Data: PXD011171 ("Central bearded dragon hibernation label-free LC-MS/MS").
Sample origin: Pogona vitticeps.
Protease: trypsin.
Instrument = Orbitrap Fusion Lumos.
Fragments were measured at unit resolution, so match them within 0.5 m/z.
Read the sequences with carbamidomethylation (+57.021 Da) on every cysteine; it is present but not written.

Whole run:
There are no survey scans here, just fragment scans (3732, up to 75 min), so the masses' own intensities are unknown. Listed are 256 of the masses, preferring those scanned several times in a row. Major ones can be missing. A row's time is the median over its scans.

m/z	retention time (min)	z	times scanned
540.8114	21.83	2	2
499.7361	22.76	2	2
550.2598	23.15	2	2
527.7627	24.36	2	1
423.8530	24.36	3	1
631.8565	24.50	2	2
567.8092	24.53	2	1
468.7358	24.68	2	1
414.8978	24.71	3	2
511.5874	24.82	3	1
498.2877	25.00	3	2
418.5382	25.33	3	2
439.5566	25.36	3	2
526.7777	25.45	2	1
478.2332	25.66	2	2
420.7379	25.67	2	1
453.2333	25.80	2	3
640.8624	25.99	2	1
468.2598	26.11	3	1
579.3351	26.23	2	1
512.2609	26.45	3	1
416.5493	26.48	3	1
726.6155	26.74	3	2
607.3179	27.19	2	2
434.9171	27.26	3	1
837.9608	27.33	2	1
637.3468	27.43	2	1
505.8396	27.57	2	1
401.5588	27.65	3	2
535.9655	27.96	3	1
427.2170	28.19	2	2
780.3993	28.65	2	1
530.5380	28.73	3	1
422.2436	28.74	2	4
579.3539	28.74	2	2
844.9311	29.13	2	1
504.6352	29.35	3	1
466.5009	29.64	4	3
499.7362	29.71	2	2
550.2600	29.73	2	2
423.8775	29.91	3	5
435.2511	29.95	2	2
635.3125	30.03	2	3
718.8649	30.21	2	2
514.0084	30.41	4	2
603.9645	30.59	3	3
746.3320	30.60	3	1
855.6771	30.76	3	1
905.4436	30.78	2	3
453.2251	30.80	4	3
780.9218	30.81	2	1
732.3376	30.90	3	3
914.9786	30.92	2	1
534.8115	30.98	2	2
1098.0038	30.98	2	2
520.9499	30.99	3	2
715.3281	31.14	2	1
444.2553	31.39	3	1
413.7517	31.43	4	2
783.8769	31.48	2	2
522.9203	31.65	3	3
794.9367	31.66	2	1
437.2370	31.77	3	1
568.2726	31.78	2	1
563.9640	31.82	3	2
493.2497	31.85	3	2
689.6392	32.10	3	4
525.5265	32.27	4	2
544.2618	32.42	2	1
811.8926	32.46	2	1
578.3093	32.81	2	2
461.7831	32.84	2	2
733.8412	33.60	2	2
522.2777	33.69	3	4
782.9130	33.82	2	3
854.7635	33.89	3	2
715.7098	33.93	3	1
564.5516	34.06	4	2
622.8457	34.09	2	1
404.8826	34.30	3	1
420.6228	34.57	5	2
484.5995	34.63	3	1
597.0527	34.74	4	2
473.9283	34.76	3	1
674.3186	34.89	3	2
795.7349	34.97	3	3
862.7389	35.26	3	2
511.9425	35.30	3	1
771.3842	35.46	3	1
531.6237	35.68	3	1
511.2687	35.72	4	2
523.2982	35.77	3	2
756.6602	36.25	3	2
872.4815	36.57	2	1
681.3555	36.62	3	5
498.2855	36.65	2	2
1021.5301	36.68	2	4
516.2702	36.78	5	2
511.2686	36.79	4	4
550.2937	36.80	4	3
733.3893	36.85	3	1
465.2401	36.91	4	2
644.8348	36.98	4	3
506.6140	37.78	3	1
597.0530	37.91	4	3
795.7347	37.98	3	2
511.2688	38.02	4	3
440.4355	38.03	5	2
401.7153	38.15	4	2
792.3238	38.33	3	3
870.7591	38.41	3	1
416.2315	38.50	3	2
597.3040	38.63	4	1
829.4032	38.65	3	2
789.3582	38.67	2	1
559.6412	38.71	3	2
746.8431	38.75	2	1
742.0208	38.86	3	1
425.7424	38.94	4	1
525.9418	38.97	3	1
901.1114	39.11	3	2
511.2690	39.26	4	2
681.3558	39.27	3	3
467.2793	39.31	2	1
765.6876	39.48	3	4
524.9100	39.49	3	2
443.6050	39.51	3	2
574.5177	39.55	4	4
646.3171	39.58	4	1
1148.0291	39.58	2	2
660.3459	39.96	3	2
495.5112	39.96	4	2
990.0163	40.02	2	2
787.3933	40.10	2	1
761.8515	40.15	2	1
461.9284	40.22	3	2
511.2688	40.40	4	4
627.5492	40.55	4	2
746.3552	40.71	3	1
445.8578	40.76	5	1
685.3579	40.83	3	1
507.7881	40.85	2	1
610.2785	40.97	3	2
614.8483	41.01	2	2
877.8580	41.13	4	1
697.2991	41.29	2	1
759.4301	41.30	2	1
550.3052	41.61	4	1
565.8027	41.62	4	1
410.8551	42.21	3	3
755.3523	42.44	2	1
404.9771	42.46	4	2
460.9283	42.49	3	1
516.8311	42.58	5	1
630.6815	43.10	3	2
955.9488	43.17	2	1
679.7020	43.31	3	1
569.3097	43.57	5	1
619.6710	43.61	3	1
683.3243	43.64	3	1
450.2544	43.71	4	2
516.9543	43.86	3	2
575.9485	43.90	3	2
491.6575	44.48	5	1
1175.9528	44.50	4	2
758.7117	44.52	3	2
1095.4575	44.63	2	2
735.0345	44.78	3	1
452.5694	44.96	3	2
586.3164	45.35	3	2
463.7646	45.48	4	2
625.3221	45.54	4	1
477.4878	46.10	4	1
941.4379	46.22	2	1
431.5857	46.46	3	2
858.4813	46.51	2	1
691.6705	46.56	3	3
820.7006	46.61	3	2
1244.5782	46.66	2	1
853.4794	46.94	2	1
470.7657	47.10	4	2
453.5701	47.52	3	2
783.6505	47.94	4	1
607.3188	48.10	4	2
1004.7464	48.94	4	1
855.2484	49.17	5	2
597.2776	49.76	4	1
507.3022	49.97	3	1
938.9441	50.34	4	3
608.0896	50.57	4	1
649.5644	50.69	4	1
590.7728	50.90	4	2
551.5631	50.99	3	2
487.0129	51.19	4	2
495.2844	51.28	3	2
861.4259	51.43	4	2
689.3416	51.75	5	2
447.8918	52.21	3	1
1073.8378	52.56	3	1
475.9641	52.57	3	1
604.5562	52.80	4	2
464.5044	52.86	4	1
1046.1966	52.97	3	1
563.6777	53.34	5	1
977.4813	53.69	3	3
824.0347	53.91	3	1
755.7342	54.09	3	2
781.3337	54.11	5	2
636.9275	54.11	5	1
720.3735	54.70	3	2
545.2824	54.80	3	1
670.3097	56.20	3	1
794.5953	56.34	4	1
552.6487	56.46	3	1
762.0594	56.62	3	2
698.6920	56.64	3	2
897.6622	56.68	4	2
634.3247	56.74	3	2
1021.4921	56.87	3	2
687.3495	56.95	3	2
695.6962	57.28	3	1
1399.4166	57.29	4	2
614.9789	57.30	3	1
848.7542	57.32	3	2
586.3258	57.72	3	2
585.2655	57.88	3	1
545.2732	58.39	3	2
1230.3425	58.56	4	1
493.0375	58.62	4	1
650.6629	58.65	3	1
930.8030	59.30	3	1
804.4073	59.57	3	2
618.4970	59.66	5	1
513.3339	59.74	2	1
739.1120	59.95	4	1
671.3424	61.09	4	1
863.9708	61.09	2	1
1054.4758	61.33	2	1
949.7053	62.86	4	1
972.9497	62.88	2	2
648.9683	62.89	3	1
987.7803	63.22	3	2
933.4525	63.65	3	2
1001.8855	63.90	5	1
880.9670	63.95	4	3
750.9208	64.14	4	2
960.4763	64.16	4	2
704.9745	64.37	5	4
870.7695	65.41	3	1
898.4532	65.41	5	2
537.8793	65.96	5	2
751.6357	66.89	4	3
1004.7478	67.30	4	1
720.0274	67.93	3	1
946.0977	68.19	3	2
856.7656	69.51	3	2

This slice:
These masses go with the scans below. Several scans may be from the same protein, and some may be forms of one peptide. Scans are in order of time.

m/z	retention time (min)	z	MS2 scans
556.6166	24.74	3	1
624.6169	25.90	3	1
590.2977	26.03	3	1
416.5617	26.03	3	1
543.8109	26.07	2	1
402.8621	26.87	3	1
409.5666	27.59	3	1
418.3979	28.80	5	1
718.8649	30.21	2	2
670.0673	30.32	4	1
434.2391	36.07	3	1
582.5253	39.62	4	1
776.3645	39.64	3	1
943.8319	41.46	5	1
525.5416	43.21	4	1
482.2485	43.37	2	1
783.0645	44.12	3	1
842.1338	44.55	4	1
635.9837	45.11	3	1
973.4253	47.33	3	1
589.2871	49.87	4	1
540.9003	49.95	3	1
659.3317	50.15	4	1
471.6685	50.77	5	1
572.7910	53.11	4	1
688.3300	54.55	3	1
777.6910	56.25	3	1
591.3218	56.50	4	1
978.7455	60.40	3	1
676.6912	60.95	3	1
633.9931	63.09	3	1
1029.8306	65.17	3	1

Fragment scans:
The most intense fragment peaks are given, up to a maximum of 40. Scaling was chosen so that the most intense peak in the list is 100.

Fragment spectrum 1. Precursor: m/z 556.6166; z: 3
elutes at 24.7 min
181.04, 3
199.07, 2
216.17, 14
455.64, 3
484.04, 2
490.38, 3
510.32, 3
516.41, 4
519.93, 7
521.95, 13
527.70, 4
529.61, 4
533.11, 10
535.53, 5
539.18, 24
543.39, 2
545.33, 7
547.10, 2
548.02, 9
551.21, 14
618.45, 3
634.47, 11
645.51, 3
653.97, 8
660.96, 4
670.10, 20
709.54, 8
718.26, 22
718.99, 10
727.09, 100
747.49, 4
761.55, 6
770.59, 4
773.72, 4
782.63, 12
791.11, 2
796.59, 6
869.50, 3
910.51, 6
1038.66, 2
Ions assigned: no ion series assigned
Plausible peptides: no reliable match

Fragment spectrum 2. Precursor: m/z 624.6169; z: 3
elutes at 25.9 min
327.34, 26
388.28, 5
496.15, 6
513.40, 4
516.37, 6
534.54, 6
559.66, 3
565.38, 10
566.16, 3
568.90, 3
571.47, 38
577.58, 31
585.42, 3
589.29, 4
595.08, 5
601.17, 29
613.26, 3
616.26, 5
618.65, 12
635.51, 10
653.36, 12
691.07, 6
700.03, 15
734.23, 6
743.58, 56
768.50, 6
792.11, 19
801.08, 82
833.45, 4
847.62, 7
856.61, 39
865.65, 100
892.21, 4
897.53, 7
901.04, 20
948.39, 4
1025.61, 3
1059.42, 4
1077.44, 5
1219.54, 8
Ions assigned:
* 327.34 = y5 2+
* 388.28 = y3
* 513.40 = y8 2+
* 516.37 = y4
* 568.90 = y9-H2O 2+
* 577.58 = y14 3+ or y9 2+
* 601.17 = y15 3+ or b11-H2O 2+
* 618.65 = prec-H2O 3+
* 635.51 = y10 2+
* 653.36 = y5
* 691.07 = y11-H2O 2+
* 700.03 = y11 2+
* 743.58 = y12 2+
* 768.50 = y6
* 792.11 = y13-H2O 2+
* 801.08 = y13 2+
* 856.61 = y14-H2O 2+
* 865.65 = y14 2+
* 897.53 = y7
* 901.04 = y15 2+
* 1025.61 = y8
* 1219.54 = b11
Plausible peptides:
1. AAEDSEDEKEDHKNVR (99%)
Protein: Nuclear ubiquitous casein and cyclin-dependent kinase substrate 1 isoform X1 (NUCKS1, A0A6J0U226)

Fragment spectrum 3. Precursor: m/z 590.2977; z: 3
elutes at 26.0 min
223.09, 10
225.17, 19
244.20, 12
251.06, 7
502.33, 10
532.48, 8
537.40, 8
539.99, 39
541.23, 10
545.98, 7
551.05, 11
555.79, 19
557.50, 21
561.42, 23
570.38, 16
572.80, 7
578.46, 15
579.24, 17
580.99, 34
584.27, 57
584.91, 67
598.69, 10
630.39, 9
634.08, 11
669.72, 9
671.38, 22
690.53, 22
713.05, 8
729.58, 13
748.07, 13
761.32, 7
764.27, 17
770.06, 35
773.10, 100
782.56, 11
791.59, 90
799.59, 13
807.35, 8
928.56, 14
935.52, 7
Ions assigned:
* 225.17 = b2
* 502.33 = y4 or y9 2+
* 532.48 = b15 3+
* 557.50 = y10-H2O 2+
* 561.42 = b11-H2O 2+ or y15 3+
* 570.38 = b11 2+
* 584.27 = prec-H2O 3+
* 630.39 = y5
* 729.58 = y13 2+
* 773.10 = y14 2+
Plausible peptides:
1. SHSVRAQSGNDKNVNR (90%)
Protein: Caskin-1 isoform X1 (CASKIN1, A0ABM5EZ74)

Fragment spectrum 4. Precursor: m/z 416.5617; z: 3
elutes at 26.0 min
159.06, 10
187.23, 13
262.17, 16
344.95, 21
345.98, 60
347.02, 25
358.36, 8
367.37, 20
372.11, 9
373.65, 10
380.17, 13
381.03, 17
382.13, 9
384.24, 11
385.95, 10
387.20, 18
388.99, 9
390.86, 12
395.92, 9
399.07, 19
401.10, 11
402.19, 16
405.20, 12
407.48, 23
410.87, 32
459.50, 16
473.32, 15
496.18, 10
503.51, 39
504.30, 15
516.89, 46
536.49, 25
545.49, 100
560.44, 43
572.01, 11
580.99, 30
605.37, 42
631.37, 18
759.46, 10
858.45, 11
Ions assigned:
* 159.06 = b2
* 344.95 = y9 3+
* 373.65 = b8 2+
* 380.17 = y6 2+
* 384.24 = y3-H2O
* 402.19 = y3
* 410.87 = prec-H2O 3+
* 473.32 = y8 2+
* 503.51 = y4
* 516.89 = y9 2+
* 545.49 = y10 2+
* 580.99 = y11 2+
* 631.37 = y5
* 759.46 = y6
Plausible peptides:
1. SAGSGEKKTLNR (99%)
Protein: Myelin expression factor 2 (MYEF2, A0ABM5EXX8)

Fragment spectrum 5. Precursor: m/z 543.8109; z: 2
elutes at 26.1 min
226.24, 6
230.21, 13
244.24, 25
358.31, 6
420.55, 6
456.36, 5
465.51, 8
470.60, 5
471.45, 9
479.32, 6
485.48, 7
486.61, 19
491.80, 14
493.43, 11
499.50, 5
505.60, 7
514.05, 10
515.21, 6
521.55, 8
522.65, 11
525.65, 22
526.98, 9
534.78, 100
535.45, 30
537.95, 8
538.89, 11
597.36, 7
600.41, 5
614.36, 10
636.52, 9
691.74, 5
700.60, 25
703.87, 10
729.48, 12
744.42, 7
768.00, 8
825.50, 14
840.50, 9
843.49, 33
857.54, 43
Ions assigned:
* 226.24 = y2-H2O
* 230.21 = b2
* 244.24 = y2
* 358.31 = b3
* 471.45 = y4
* 493.43 = y8 2+
* 534.78 = prec-H2O 2+
* 600.41 = y5
* 729.48 = y6
* 744.42 = b6
* 825.50 = b7-H2O
* 840.50 = y7-NH3
* 843.49 = b7
* 857.54 = y7
Plausible peptides:
1. TKQEEKVPK (99%)
Protein: Versican core protein (VCAN, A0A6J0TBW9)

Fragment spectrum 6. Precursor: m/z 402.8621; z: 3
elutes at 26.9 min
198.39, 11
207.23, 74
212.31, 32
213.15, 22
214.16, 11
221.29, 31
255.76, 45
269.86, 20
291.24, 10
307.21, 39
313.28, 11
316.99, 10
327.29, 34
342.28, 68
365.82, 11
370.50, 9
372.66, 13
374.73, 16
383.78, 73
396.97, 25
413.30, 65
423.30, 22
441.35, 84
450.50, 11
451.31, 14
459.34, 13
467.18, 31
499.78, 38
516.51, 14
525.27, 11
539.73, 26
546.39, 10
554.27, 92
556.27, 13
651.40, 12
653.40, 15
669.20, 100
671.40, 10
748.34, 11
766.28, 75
Ions assigned:
* 221.29 = b4 2+
* 269.86 = b5 2+
* 307.21 = y2
* 327.29 = b6 2+
* 342.28 = b3
* 374.73 = y6-H2O 2+
* 383.78 = y6 2+
* 396.97 = prec-H2O 3+
* 423.30 = b4-H2O
* 441.35 = b4
* 467.18 = y3
* 554.27 = y4
* 653.40 = b6
* 669.20 = y5
* 748.34 = y6-H2O
* 766.28 = y6
Plausible peptides:
1. GRKVPDSCCK (99%)
Protein: Tetraspanin (CD151, A0A6J0STU9)

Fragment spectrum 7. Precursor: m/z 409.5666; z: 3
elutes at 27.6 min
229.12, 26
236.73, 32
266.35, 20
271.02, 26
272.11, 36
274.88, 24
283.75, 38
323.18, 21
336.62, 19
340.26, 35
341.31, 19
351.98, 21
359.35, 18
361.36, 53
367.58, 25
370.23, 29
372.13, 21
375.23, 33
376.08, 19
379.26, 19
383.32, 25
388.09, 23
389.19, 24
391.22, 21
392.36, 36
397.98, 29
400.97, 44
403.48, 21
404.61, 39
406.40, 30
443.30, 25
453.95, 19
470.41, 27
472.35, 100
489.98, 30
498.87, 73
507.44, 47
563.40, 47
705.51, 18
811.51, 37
Ions assigned:
* 236.73 = y4 2+
* 375.23 = y3
* 406.40 = y7 2+
* 470.41 = y8 2+
* 472.35 = y4
* 563.40 = y10 2+
* 811.51 = y7
Plausible peptides:
1. TGEKPNKPLSR (99%)
Protein: CTD small phosphatase-like protein 2 (CTDSPL2, A0A6J0VB43)

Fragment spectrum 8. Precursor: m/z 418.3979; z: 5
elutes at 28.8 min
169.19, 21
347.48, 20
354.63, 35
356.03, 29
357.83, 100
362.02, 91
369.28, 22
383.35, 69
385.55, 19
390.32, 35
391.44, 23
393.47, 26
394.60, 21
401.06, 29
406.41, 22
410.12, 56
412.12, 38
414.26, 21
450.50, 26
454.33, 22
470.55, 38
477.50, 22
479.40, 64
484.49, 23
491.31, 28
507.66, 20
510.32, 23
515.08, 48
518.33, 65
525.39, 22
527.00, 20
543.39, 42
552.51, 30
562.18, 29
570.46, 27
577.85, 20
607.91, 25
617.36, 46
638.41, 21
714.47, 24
Ions assigned:
* 357.83 = y6 2+ or y10 3+
* 383.35 = a3
* 390.32 = y3
* 393.47 = y7 2+
* 518.33 = y4
* 607.91 = b10-H2O 2+
* 617.36 = y5
* 714.47 = y6
Plausible peptides:
1. CIHDHHCGSQAAPVKQSR (90%)
Protein: Neuropilin and tolloid-like protein 2 isoform X1 (NETO2, A0ABM5ETL5)

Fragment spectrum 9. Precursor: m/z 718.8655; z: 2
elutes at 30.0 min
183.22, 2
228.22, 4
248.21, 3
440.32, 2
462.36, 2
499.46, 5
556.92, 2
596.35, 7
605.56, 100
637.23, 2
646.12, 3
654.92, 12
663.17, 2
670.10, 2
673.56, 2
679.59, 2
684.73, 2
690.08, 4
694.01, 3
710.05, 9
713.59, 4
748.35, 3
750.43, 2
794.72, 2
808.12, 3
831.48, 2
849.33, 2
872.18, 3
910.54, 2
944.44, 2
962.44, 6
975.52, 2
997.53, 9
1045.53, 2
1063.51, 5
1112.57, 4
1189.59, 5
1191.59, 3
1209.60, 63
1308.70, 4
Ions assigned:
* 228.22 = b2
* 248.21 = y2
* 440.32 = b4
* 462.36 = y4
* 556.92 = y9 2+
* 596.35 = y10-H2O 2+
* 605.56 = y10 2+
* 654.92 = y11 2+
* 710.05 = prec-H2O 2+
* 910.54 = y7
* 975.52 = b8
* 997.53 = y8
* 1112.57 = y9
* 1189.59 = b10
* 1191.59 = y10-H2O
* 1209.60 = y10
* 1308.70 = y11
Plausible peptides:
1. KVPDSCCKTITK (99%)
Protein: Tetraspanin (CD151, A0A6J0STU9)

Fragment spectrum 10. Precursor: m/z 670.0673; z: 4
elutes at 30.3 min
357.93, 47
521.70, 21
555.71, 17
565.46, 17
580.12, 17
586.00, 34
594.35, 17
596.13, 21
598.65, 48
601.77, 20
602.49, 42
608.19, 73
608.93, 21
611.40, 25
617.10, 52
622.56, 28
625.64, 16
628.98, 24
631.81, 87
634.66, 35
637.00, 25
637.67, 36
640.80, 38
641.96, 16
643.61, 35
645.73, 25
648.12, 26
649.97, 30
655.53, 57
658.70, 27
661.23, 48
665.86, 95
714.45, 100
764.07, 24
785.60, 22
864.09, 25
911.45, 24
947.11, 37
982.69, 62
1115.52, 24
Ions assigned:
* 357.93 = y6 2+
* 521.70 = y14 3+
* 608.19 = b16 3+
* 617.10 = y5
* 631.81 = b17 3+
* 643.61 = y17 3+
* 655.53 = b18 3+
* 665.86 = prec-H2O 4+
* 714.45 = y6
* 785.60 = y7
* 864.09 = y23 3+
* 911.45 = b16 2+
* 947.11 = b17 2+
* 982.69 = b18 2+
* 1115.52 = b10
Plausible peptides:
1. SSTASRCIHDHHCGSQAAPVKQSR (90%)
Protein: Neuropilin and tolloid-like protein 2 isoform X1 (NETO2, A0ABM5ETL5)

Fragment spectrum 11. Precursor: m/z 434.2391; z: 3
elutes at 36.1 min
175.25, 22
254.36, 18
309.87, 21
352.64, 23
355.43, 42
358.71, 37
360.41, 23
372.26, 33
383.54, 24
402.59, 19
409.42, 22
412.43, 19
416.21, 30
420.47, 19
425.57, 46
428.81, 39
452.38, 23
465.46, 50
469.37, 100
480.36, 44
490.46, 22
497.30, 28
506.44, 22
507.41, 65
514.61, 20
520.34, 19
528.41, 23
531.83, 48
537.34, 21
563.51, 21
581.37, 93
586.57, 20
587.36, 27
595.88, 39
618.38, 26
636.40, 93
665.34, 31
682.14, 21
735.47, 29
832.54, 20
Ions assigned:
* 254.36 = y4 2+
* 360.41 = y3
* 372.26 = b4
* 452.38 = b5-NH3
* 465.46 = y8 2+
* 469.37 = b5
* 507.41 = y4
* 618.38 = y5-H2O
* 636.40 = y5
* 665.34 = b7
* 735.47 = y6
* 832.54 = y7
Plausible peptides:
1. KGGEPPVEFGRK (99%)
Protein: Dihydropyrimidinase-related protein 2 (DPYSL2, A0A6J0VE68)

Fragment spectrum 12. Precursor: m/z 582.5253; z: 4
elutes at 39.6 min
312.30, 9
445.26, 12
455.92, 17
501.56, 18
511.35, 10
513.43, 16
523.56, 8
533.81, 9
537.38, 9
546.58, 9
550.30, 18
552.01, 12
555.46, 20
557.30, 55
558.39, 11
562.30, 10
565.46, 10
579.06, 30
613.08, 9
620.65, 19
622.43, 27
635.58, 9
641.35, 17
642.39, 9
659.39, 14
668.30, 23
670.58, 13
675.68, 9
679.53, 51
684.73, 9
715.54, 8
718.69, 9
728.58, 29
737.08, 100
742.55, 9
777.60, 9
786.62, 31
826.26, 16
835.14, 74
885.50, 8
Ions assigned:
* 312.30 = b3-H2O
* 445.26 = b4
* 455.92 = y7 2+
* 513.43 = y8 2+
* 557.30 = y14 3+
* 579.06 = y9 2+
* 622.43 = y10 2+
* 641.35 = b6-H2O
* 642.39 = b6-H2O M+1
* 659.39 = b6
* 679.53 = y11 2+
* 737.08 = y12 2+
* 786.62 = y13 2+
* 835.14 = y14 2+
* 885.50 = y15 2+
Plausible peptides:
1. NSQDITPVDNSMDSNIHQRR (99%)
Protein: Neogenin isoform X1 (NEO1, A0A6J0UFA0)

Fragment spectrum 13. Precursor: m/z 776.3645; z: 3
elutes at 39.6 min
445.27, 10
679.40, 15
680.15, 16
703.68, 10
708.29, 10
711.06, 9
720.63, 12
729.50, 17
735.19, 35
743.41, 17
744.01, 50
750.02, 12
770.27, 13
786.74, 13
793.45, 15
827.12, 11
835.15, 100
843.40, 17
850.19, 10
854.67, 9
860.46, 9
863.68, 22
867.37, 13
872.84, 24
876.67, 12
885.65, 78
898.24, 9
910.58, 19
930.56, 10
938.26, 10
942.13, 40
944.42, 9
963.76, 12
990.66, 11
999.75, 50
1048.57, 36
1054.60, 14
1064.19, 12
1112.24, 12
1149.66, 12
Same neutral mass as scan 12, in a different charge state and at about the same time. Shared peaks include that scan's b4, y11 2+, y13 2+, y14 2+ and y15 2+.
Ions assigned:
* 445.27 = b4
* 679.40 = y11 2+
* 744.01 = b14-H2O 2+
* 786.74 = y13 2+
* 835.15 = y14 2+
* 885.65 = y15 2+
* 910.58 = y7
* 942.13 = y16 2+
* 999.75 = y17 2+
Plausible peptides:
1. NSQDITPVDNSMDSNIHQRR (90%)
Protein: Neogenin isoform X1 (NEO1, A0A6J0UFA0)

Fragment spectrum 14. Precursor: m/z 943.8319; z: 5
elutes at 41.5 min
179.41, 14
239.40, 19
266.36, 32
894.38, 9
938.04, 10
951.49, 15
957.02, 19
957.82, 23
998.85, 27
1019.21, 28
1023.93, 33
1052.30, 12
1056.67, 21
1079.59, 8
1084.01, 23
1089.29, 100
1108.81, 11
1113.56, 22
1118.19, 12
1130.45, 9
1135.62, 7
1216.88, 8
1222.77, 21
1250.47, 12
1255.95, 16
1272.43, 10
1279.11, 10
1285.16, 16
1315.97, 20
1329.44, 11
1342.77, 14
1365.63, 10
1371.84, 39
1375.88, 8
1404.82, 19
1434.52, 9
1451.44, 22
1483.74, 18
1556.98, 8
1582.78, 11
Ions assigned: no ion series assigned
Plausible peptides: unassigned

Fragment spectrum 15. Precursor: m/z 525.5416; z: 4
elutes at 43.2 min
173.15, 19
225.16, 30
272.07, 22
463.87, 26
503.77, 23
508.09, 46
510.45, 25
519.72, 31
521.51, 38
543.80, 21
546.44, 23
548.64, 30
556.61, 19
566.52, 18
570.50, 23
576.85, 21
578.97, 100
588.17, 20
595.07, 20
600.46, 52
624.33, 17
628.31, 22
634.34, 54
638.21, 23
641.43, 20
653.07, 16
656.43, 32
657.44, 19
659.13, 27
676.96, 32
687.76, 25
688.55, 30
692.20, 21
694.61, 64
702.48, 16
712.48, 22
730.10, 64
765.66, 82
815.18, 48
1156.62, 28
Ions assigned: no ion series assigned
Plausible peptides: no confident match

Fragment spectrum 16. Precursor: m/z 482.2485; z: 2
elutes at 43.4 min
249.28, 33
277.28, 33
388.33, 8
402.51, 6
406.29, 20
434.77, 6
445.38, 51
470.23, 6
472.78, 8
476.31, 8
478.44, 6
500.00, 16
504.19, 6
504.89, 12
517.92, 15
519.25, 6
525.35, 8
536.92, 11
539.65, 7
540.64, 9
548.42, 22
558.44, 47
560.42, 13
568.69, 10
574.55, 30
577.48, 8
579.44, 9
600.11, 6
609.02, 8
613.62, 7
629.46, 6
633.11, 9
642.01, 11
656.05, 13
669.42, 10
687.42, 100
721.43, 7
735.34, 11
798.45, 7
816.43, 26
Ions assigned:
* 249.28 = a2
* 277.28 = b2
* 402.51 = y3
* 574.55 = y5
* 669.42 = y6-H2O
* 687.42 = y6
* 816.43 = y7-H2O
Plausible peptides:
1. EFIDGVQR (35%)
Protein: Guanylyl cyclase-activating protein 2 (LOC110073516, A0A6J0SXN1), if the peptide is right

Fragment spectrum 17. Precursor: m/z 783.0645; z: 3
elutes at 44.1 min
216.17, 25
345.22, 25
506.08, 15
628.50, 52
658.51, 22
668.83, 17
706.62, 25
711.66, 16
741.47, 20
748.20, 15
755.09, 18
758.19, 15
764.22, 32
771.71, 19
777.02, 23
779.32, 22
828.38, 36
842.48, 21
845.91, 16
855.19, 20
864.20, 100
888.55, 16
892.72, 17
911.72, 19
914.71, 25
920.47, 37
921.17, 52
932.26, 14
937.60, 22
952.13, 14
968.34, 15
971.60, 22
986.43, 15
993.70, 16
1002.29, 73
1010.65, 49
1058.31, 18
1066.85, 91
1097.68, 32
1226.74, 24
Ions assigned:
* 216.17 = b2
* 345.22 = b3
* 506.08 = y9 2+
* 628.50 = y5
* 706.62 = y13 2+
* 711.66 = y19 3+
* 741.47 = y6
* 755.09 = y14-H2O 2+
* 764.22 = y14 2+
* 828.38 = y15 2+
* 842.48 = y7
* 855.19 = y16-H2O 2+
* 864.20 = y16 2+
* 911.72 = y17-H2O 2+
* 920.47 = y17 2+
* 1002.29 = y18 2+
* 1010.65 = y9
* 1066.85 = y19 2+
* 1097.68 = y10
* 1226.74 = y11
Plausible peptides:
1. SQEYLAEDGKESPATLPKEVR (99%)
Protein: Caskin-1 isoform X1 (CASKIN1, A0ABM5EZ74)

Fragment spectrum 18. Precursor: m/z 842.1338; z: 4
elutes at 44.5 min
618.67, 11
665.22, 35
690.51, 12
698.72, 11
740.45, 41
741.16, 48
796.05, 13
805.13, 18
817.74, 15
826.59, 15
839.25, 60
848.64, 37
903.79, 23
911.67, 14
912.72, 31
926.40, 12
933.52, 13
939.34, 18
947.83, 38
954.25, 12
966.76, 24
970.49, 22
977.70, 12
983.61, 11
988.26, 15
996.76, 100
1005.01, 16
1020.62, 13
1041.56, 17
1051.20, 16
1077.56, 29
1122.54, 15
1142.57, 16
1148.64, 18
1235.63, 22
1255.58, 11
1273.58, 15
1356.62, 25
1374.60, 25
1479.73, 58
Ions assigned:
* 690.51 = y5
* 698.72 = y19 3+
* 740.45 = y13 2+
* 805.13 = y14 2+ or y22 3+
* 848.64 = y15 2+
* 912.72 = y16 2+
* 933.52 = y7
* 947.83 = y17 2+
* 983.61 = b19-H2O 2+ or y27 3+
* 996.76 = y18 2+
* 1020.62 = y8
* 1041.56 = b10
* 1051.20 = y29 3+
* 1077.56 = y9
* 1142.57 = b11
* 1148.64 = y10
* 1235.63 = y11
* 1255.58 = b12-H2O
* 1273.58 = b12
* 1356.62 = b13-H2O
* 1374.60 = b13
* 1479.73 = y13
Plausible peptides:
1. TNSDSALHQSTMTPAQSEPFSAGSQDMQQKR (99%)
Protein: CREB-regulated transcription coactivator 1 isoform X1 (CRTC1, A0ABM5ELL4)

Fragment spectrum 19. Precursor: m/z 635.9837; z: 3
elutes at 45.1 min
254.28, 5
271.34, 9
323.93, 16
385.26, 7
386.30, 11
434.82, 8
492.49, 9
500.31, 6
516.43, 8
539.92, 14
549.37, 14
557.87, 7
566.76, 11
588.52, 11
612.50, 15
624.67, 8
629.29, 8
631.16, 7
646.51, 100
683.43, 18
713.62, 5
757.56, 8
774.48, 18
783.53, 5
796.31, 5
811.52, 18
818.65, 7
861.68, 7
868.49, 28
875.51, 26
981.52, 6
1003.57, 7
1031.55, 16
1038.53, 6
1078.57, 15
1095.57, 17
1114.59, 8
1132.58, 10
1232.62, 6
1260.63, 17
Ions assigned:
* 254.28 = b2-NH3
* 271.34 = b2
* 323.93 = y6 2+
* 434.82 = b8 2+
* 492.49 = y4
* 516.43 = b9 2+
* 549.37 = y5
* 557.87 = b10-H2O 2+
* 566.76 = b10 2+
* 612.50 = y11 2+ or b5
* 629.29 = y6-NH3
* 631.16 = b11 2+
* 646.51 = y6
* 683.43 = b6
* 774.48 = y7
* 783.53 = a7
* 811.52 = b7
* 818.65 = y15 2+
* 868.49 = b8
* 875.51 = y8
* 1031.55 = b9
* 1038.53 = y9
* 1078.57 = y10-NH3
* 1095.57 = y10
* 1114.59 = b10-H2O
* 1132.58 = b10
* 1260.63 = b11
Plausible peptides:
1. NRPPFAQGYTQPGPGYR (99%)
Protein: Protein TFG isoform X1 (TFG, A0A6J0T0Z9)

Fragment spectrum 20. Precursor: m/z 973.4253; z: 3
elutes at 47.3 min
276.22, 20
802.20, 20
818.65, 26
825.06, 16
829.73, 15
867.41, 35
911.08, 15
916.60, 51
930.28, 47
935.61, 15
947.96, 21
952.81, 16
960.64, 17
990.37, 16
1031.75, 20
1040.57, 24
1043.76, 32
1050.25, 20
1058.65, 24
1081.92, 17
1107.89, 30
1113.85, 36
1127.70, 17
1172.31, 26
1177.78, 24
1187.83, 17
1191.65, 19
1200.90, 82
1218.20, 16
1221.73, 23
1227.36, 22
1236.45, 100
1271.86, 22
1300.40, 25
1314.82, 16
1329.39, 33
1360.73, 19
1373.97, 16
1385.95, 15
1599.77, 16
Ions assigned:
* 802.20 = y15-H2O 2+ or y15-NH3 2+
* 1040.57 = y19 2+
* 1113.85 = y20 2+
* 1177.78 = y21 2+
* 1221.73 = y22 2+
* 1360.73 = y24 2+
* 1599.77 = b14
Plausible peptides:
1. VVDYSQFQESDDADEEYGRDSAPPAK (90%)
Protein: Nuclear ubiquitous casein and cyclin-dependent kinase substrate 1 isoform X1 (NUCKS1, A0A6J0U226)

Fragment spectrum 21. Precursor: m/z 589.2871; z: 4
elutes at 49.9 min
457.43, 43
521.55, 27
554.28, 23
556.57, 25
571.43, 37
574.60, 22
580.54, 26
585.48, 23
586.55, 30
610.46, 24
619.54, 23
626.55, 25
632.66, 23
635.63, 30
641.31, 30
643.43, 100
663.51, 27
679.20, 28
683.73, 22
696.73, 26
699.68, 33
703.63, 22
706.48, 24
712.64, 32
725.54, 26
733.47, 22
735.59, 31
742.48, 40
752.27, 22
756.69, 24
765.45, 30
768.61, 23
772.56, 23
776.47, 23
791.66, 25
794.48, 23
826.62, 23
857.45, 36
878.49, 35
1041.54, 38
Ions assigned:
* 457.43 = y4
* 521.55 = b9 2+
* 626.55 = b11-H2O 2+
* 635.63 = b11 2+
* 643.43 = y6
* 699.68 = b12 2+
* 742.48 = y7
* 765.45 = b7
* 857.45 = y8
* 878.49 = b8
* 1041.54 = b9
Plausible peptides:
1. KHPDADTLYVEEVDVGEANPR (99%)
Protein: Aminoacyl tRNA synthase complex-interacting multifunctional protein 1 isoform X3 (AIMP1, A0A6J0TWQ3)

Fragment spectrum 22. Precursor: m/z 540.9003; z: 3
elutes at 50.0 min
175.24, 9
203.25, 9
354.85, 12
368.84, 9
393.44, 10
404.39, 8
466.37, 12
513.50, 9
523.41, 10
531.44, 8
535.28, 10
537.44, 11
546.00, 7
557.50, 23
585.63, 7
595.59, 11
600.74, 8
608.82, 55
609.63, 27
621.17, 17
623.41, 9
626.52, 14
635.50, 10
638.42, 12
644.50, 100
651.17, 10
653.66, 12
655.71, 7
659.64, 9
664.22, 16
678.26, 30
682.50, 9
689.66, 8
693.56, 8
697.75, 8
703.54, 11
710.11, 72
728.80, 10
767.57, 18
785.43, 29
Ions assigned:
* 175.24 = y1
* 203.25 = b2
* 393.44 = y7 2+
* 466.37 = y4
* 535.28 = prec-H2O 3+
* 608.82 = y11 2+
* 623.41 = b6
* 638.42 = y6
* 644.50 = y12 2+
* 710.11 = y13 2+
* 767.57 = y14 2+
* 785.43 = y7
Plausible peptides:
1. SDMAMSRGFGDSFGR (98%)
Protein: Myelin expression factor 2 (MYEF2, A0ABM5EXX8)

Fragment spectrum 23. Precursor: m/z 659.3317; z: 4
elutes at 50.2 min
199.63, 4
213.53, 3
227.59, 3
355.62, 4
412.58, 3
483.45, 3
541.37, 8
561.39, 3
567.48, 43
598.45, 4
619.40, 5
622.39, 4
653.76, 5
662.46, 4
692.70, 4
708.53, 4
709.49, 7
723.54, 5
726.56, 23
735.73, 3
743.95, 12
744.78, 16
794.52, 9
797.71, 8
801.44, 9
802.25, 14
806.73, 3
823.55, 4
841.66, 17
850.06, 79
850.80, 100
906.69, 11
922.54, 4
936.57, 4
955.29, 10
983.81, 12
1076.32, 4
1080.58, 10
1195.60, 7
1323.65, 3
Ions assigned:
* 541.37 = b5
* 598.45 = y10 2+
* 622.39 = y4
* 662.46 = y11 2+
* 708.53 = b7-H2O
* 709.49 = b7-NH3
* 723.54 = y5
* 726.56 = b7
* 743.95 = y12 2+
* 794.52 = y6
* 801.44 = y13 2+
* 806.73 = b15 2+
* 823.55 = b8
* 850.06 = y14 2+
* 906.69 = y15 2+
* 922.54 = y7
* 936.57 = b9
* 955.29 = y16 2+
* 983.81 = y17 2+
* 1076.32 = y19 2+
* 1080.58 = y9
* 1195.60 = y10
* 1323.65 = y11
Plausible peptides:
1. ILQEGQGPLPDYQDGTKATFHYR (99%)
Protein: peptidylprolyl isomerase (AIP, A0A6J0TGX7)

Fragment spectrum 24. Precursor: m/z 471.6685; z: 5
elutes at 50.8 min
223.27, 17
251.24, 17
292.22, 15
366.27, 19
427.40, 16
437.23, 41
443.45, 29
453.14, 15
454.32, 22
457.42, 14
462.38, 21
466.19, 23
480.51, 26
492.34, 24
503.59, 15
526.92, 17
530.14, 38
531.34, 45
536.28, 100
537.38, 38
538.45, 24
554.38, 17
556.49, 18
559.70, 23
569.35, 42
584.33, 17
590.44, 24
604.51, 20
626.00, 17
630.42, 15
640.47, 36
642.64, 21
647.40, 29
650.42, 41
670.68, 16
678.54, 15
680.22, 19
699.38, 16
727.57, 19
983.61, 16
Ions assigned:
* 223.27 = a2
* 251.24 = b2
* 366.27 = b3
* 427.40 = y12 3+
* 437.23 = b4
* 462.38 = y4-H2O
* 492.34 = y9 2+
* 536.28 = b14 3+
* 537.38 = y5
* 556.49 = y10 2+
* 569.35 = b15 3+
* 626.00 = b17 3+
* 640.47 = y12 2+
* 647.40 = b6
* 650.42 = y6
* 983.61 = y9
Plausible peptides:
1. HIDAPLKWNPAKPHVIGYAVK (99%)
Protein: Thiol S-methyltransferase TMT1A-like (LOC110074168, A0A6J0STR3)

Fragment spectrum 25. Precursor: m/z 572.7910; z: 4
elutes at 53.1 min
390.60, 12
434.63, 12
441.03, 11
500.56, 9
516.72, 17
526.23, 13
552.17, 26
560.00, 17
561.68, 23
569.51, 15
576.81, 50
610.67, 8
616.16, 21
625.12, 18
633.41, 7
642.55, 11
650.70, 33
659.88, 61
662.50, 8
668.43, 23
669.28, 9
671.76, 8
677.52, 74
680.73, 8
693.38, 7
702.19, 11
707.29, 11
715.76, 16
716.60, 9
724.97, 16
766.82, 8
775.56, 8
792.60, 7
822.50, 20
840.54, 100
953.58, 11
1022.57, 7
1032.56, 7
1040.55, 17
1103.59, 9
Ions assigned:
* 616.16 = b12-H2O 2+
* 625.12 = b12 2+
* 662.50 = b6-NH3
* 668.43 = b13 2+
* 677.52 = y5
* 724.97 = b14 2+
* 775.56 = b7-NH3
* 792.60 = b7
* 822.50 = y6-H2O
* 840.54 = y6
* 953.58 = y7
* 1022.57 = y8-H2O
* 1032.56 = b10-NH3
* 1040.55 = y8
Plausible peptides:
1. QKDVAHLGAEAQSLYTWQSR (90%)
Protein: Dihydropyrimidinase-related protein 2 (DPYSL2, A0A6J0VE68)

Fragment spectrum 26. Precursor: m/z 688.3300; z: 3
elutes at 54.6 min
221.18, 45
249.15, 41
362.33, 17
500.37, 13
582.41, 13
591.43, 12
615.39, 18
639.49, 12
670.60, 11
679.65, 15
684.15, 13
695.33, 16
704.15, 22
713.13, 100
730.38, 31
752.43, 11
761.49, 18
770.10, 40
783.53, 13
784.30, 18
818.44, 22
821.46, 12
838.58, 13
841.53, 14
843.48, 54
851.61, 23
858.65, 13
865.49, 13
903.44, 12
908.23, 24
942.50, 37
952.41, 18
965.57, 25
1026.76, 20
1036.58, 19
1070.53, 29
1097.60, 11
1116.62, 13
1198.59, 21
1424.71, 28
Ions assigned:
* 221.18 = a2
* 249.15 = b2
* 362.33 = b3
* 500.37 = y4
* 615.39 = y5
* 639.49 = b5
* 713.13 = y12 2+
* 730.38 = y6
* 770.10 = y13 2+
* 843.48 = y7
* 851.61 = y14 2+
* 865.49 = b7
* 908.23 = y15 2+
* 942.50 = y8
* 1070.53 = y9
* 1198.59 = y10
* 1424.71 = y12
Plausible peptides:
1. TFLYNPEQQVLDDSHTR (99%)
Protein: peptidylprolyl isomerase (AIP, A0A6J0TGX7)

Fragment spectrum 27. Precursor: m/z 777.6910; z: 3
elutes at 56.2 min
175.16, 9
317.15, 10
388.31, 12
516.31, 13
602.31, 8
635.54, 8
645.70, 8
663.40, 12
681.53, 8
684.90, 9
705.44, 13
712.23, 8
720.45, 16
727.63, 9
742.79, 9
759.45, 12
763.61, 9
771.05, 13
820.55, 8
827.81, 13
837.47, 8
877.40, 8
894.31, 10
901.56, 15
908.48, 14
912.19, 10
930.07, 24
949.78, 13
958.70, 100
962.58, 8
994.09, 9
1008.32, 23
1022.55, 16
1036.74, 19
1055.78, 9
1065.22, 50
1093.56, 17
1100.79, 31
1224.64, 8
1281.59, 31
Ions assigned:
* 175.16 = y1
* 317.15 = b4
* 388.31 = y3
* 516.31 = y5
* 663.40 = y6
* 705.44 = y14 2+
* 712.23 = b16 2+
* 720.45 = y7
* 759.45 = y8-H2O
* 771.05 = y15 2+
* 827.81 = y17 2+
* 901.56 = y18 2+
* 908.48 = y9
* 930.07 = y19 2+
* 958.70 = y20 2+
* 1008.32 = y21 2+
* 1022.55 = y10
* 1036.74 = y22 2+
* 1065.22 = y23 2+
* 1093.56 = y11
* 1100.79 = y24 2+
* 1224.64 = y12
* 1281.59 = y13
Plausible peptides:
1. MAGGVGGFGGMKGMANMGGFGAVNR (99%)
Protein: Myelin expression factor 2 (MYEF2, A0ABM5EXX8)

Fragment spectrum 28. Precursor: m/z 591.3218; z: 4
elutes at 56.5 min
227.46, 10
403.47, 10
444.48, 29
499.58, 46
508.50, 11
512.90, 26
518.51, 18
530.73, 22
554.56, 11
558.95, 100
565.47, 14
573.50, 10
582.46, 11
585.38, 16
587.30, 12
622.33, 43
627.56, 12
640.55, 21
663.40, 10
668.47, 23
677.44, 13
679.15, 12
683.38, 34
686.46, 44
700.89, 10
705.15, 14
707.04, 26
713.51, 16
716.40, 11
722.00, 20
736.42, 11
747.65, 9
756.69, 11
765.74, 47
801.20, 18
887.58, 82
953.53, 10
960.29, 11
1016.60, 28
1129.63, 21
Ions assigned:
* 444.48 = y8 2+
* 499.58 = y5
* 565.47 = y10 2+
* 585.38 = b6
* 622.33 = y11 2+ or b17 3+
* 627.56 = y6
* 668.47 = b7-H2O
* 686.46 = b7
* 722.00 = y13 2+
* 756.69 = y14-H2O 2+
* 765.74 = y14 2+
* 887.58 = y8
* 1016.60 = y9
* 1129.63 = y10
Plausible peptides:
1. GADKVNTFSSLLLEPYKPPSAK (99%)
Protein: ATPase GET3 (ASNA1, A0A6J0V2Z7)

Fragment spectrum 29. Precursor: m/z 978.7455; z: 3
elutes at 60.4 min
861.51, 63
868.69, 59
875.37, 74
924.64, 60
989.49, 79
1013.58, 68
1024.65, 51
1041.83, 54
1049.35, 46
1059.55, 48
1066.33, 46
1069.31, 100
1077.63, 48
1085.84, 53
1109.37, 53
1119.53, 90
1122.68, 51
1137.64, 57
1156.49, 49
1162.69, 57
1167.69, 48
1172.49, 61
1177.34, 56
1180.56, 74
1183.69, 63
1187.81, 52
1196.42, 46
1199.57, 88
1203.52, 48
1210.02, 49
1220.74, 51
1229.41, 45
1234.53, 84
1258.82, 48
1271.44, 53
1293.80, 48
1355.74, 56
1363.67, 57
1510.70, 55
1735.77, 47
Ions assigned: no ion series assigned
Plausible peptides: no reliable match

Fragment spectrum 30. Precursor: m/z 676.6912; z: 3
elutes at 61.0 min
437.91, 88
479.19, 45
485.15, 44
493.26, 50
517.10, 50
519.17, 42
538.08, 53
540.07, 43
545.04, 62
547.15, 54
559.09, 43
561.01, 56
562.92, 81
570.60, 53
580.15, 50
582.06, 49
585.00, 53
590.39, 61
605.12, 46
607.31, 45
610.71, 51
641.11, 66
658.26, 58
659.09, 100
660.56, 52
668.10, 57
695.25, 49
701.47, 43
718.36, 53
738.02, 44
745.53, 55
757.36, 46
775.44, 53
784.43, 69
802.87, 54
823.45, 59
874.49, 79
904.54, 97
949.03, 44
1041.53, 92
Ions assigned:
* 437.91 = b8 2+
* 479.19 = y4 or b4
* 538.08 = b10 2+
* 775.44 = y14 2+ or b14 2+
* 874.49 = b8
* 949.03 = b17 2+
* 1041.53 = y9
Plausible peptides:
1. KHVNPVQALSEFKAMESI (90%)
Protein: Catenin alpha-1 (CTNNA1, A0A6J0T515)

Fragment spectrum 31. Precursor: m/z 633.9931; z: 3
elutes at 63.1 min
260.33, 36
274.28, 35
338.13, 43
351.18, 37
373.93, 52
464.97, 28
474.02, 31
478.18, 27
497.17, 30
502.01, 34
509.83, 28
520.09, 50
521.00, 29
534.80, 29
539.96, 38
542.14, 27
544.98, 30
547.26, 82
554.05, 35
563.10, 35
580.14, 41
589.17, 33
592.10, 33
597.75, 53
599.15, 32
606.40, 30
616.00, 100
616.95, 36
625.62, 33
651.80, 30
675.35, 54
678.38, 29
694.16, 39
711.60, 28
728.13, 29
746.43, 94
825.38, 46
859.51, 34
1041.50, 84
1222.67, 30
Relative to scan 30, this peptide measures about 128.09 Da lighter. Recurring here: that scan's y9. Moved by the same mass, divided by the ion's charge: that scan's b8 to 746.43 (b7 here), b8 2+ to 373.93 (b7 2+ here), b10 2+ to 474.02 (b9 2+ here).
Ions assigned:
* 274.28 = b5 2+
* 338.13 = b6 2+
* 351.18 = b3
* 373.93 = b7 2+
* 464.97 = b9-H2O 2+
* 474.02 = b9 2+
* 478.18 = y8 2+
* 547.26 = b5
* 675.35 = b6
* 678.38 = y6
* 711.60 = b13 2+
* 746.43 = b7
* 825.38 = y7
* 859.51 = b8
* 1041.50 = y9
* 1222.67 = b11
Plausible peptides:
1. HVNPVQALSEFKAMESI (99%)
Protein: Catenin alpha-1 (CTNNA1, A0A6J0T515)

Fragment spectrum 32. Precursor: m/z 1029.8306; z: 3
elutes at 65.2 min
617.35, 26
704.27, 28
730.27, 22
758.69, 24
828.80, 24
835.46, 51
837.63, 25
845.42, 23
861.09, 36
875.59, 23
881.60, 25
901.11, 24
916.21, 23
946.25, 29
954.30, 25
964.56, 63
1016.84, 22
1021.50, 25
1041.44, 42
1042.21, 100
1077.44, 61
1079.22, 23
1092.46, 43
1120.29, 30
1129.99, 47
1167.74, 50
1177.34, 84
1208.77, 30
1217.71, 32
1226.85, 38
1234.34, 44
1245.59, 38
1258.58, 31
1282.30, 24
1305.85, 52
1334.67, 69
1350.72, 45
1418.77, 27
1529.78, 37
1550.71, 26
Ions assigned:
* 617.35 = y7
* 704.27 = y8
* 835.46 = y9
* 964.56 = y10
* 1077.44 = y11
* 1177.34 = y25 2+
* 1208.77 = y12
* 1226.85 = y26 2+
* 1305.85 = y28 2+
* 1350.72 = y14
* 1550.71 = y16
Plausible peptides:
1. ASDFGGTVDTGSAGSVKSIAAMLEMSSIGGGAR (90%)
Protein: Caskin-1 isoform X1 (CASKIN1, A0ABM5EZ74)

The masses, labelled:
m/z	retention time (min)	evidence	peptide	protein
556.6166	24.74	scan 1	unlabelled	-
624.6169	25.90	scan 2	AAEDSEDEKEDHKNVR	NUCKS1
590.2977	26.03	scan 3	SHSVRAQSGNDKNVNR	CASKIN1
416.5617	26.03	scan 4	SAGSGEKKTLNR	MYEF2
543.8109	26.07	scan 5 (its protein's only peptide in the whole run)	TKQEEKVPK	VCAN (rests on one peptide)
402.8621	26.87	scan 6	GRKVPDSCCK	CD151
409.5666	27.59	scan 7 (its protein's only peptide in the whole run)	TGEKPNKPLSR	CTDSPL2 (rests on one peptide)
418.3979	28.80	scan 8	CIHDHHCGSQAAPVKQSR	NETO2
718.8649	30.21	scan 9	KVPDSCCKTITK	CD151
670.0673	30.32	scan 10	SSTASRCIHDHHCGSQAAPVKQSR	NETO2
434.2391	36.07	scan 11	KGGEPPVEFGRK	DPYSL2
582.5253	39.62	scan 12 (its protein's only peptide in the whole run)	NSQDITPVDNSMDSNIHQRR	NEO1 (rests on one peptide)
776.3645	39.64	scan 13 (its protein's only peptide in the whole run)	NSQDITPVDNSMDSNIHQRR	NEO1 (rests on one peptide)
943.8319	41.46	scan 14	unlabelled	-
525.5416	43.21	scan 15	unlabelled	-
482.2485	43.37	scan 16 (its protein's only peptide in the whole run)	EFIDGVQR (only a guess)	Guanylyl cyclase-activating protein 2 (A0A6J0SXN1), if the peptide is right (rests on one peptide)
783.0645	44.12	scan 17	SQEYLAEDGKESPATLPKEVR	CASKIN1
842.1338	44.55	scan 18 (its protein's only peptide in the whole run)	TNSDSALHQSTMTPAQSEPFSAGSQDMQQKR	CRTC1 (rests on one peptide)
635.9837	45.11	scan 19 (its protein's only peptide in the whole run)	NRPPFAQGYTQPGPGYR	TFG (rests on one peptide)
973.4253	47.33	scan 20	VVDYSQFQESDDADEEYGRDSAPPAK	NUCKS1
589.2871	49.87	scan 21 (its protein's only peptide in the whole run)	KHPDADTLYVEEVDVGEANPR	AIMP1 (rests on one peptide)
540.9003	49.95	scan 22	SDMAMSRGFGDSFGR	MYEF2
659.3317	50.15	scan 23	ILQEGQGPLPDYQDGTKATFHYR	AIP
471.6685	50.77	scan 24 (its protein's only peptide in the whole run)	HIDAPLKWNPAKPHVIGYAVK	Thiol S-methyltransferase TMT1A-like (A0A6J0STR3) (rests on one peptide)
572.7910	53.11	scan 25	QKDVAHLGAEAQSLYTWQSR	DPYSL2
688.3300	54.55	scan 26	TFLYNPEQQVLDDSHTR	AIP
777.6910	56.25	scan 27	MAGGVGGFGGMKGMANMGGFGAVNR	MYEF2
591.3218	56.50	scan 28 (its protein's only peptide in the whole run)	GADKVNTFSSLLLEPYKPPSAK	ASNA1 (rests on one peptide)
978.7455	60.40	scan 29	unlabelled	-
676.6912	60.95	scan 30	KHVNPVQALSEFKAMESI	CTNNA1
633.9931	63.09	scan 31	HVNPVQALSEFKAMESI	CTNNA1
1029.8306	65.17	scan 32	ASDFGGTVDTGSAGSVKSIAAMLEMSSIGGGAR	CASKIN1

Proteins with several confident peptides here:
- Scans 2 and 20: 2 peptides of Nuclear ubiquitous casein and cyclin-dependent kinase substrate 1 isoform X1 (NUCKS1, A0A6J0U226). These scans cover residues 10-35 and 124-139 of its 292 residues.
- Scans 3, 17 and 32: 3 peptides of Caskin-1 isoform X1 (CASKIN1, A0ABM5EZ74). These scans cover residues 835-855, 1028-1043 and 1096-1128 of its 1568 residues.
- Scans 4, 22 and 27: 3 peptides of Myelin expression factor 2 (MYEF2, A0ABM5EXX8). These scans cover residues 116-127, 405-429 and 481-495 of its 663 residues.
- Scans 6 and 9: 2 peptides of Tetraspanin (CD151, A0A6J0STU9). These scans cover residues 177-190 of its 253 residues.
- Scans 8 and 10: 2 peptides of Neuropilin and tolloid-like protein 2 isoform X1 (NETO2, A0ABM5ETL5). These scans cover residues 427-450 of its 524 residues.
- Scans 11 and 25: 2 peptides of Dihydropyrimidinase-related protein 2 (DPYSL2, A0A6J0VE68). These scans cover residues 75-106 of its 683 residues.
- Scans 23 and 26: 2 peptides of peptidylprolyl isomerase (AIP, A0A6J0TGX7). These scans cover residues 17-56 of its 330 residues.
- Scans 30 and 31: 2 peptides of Catenin alpha-1 (CTNNA1, A0A6J0T515). These scans cover residues 888-905 of its 905 residues.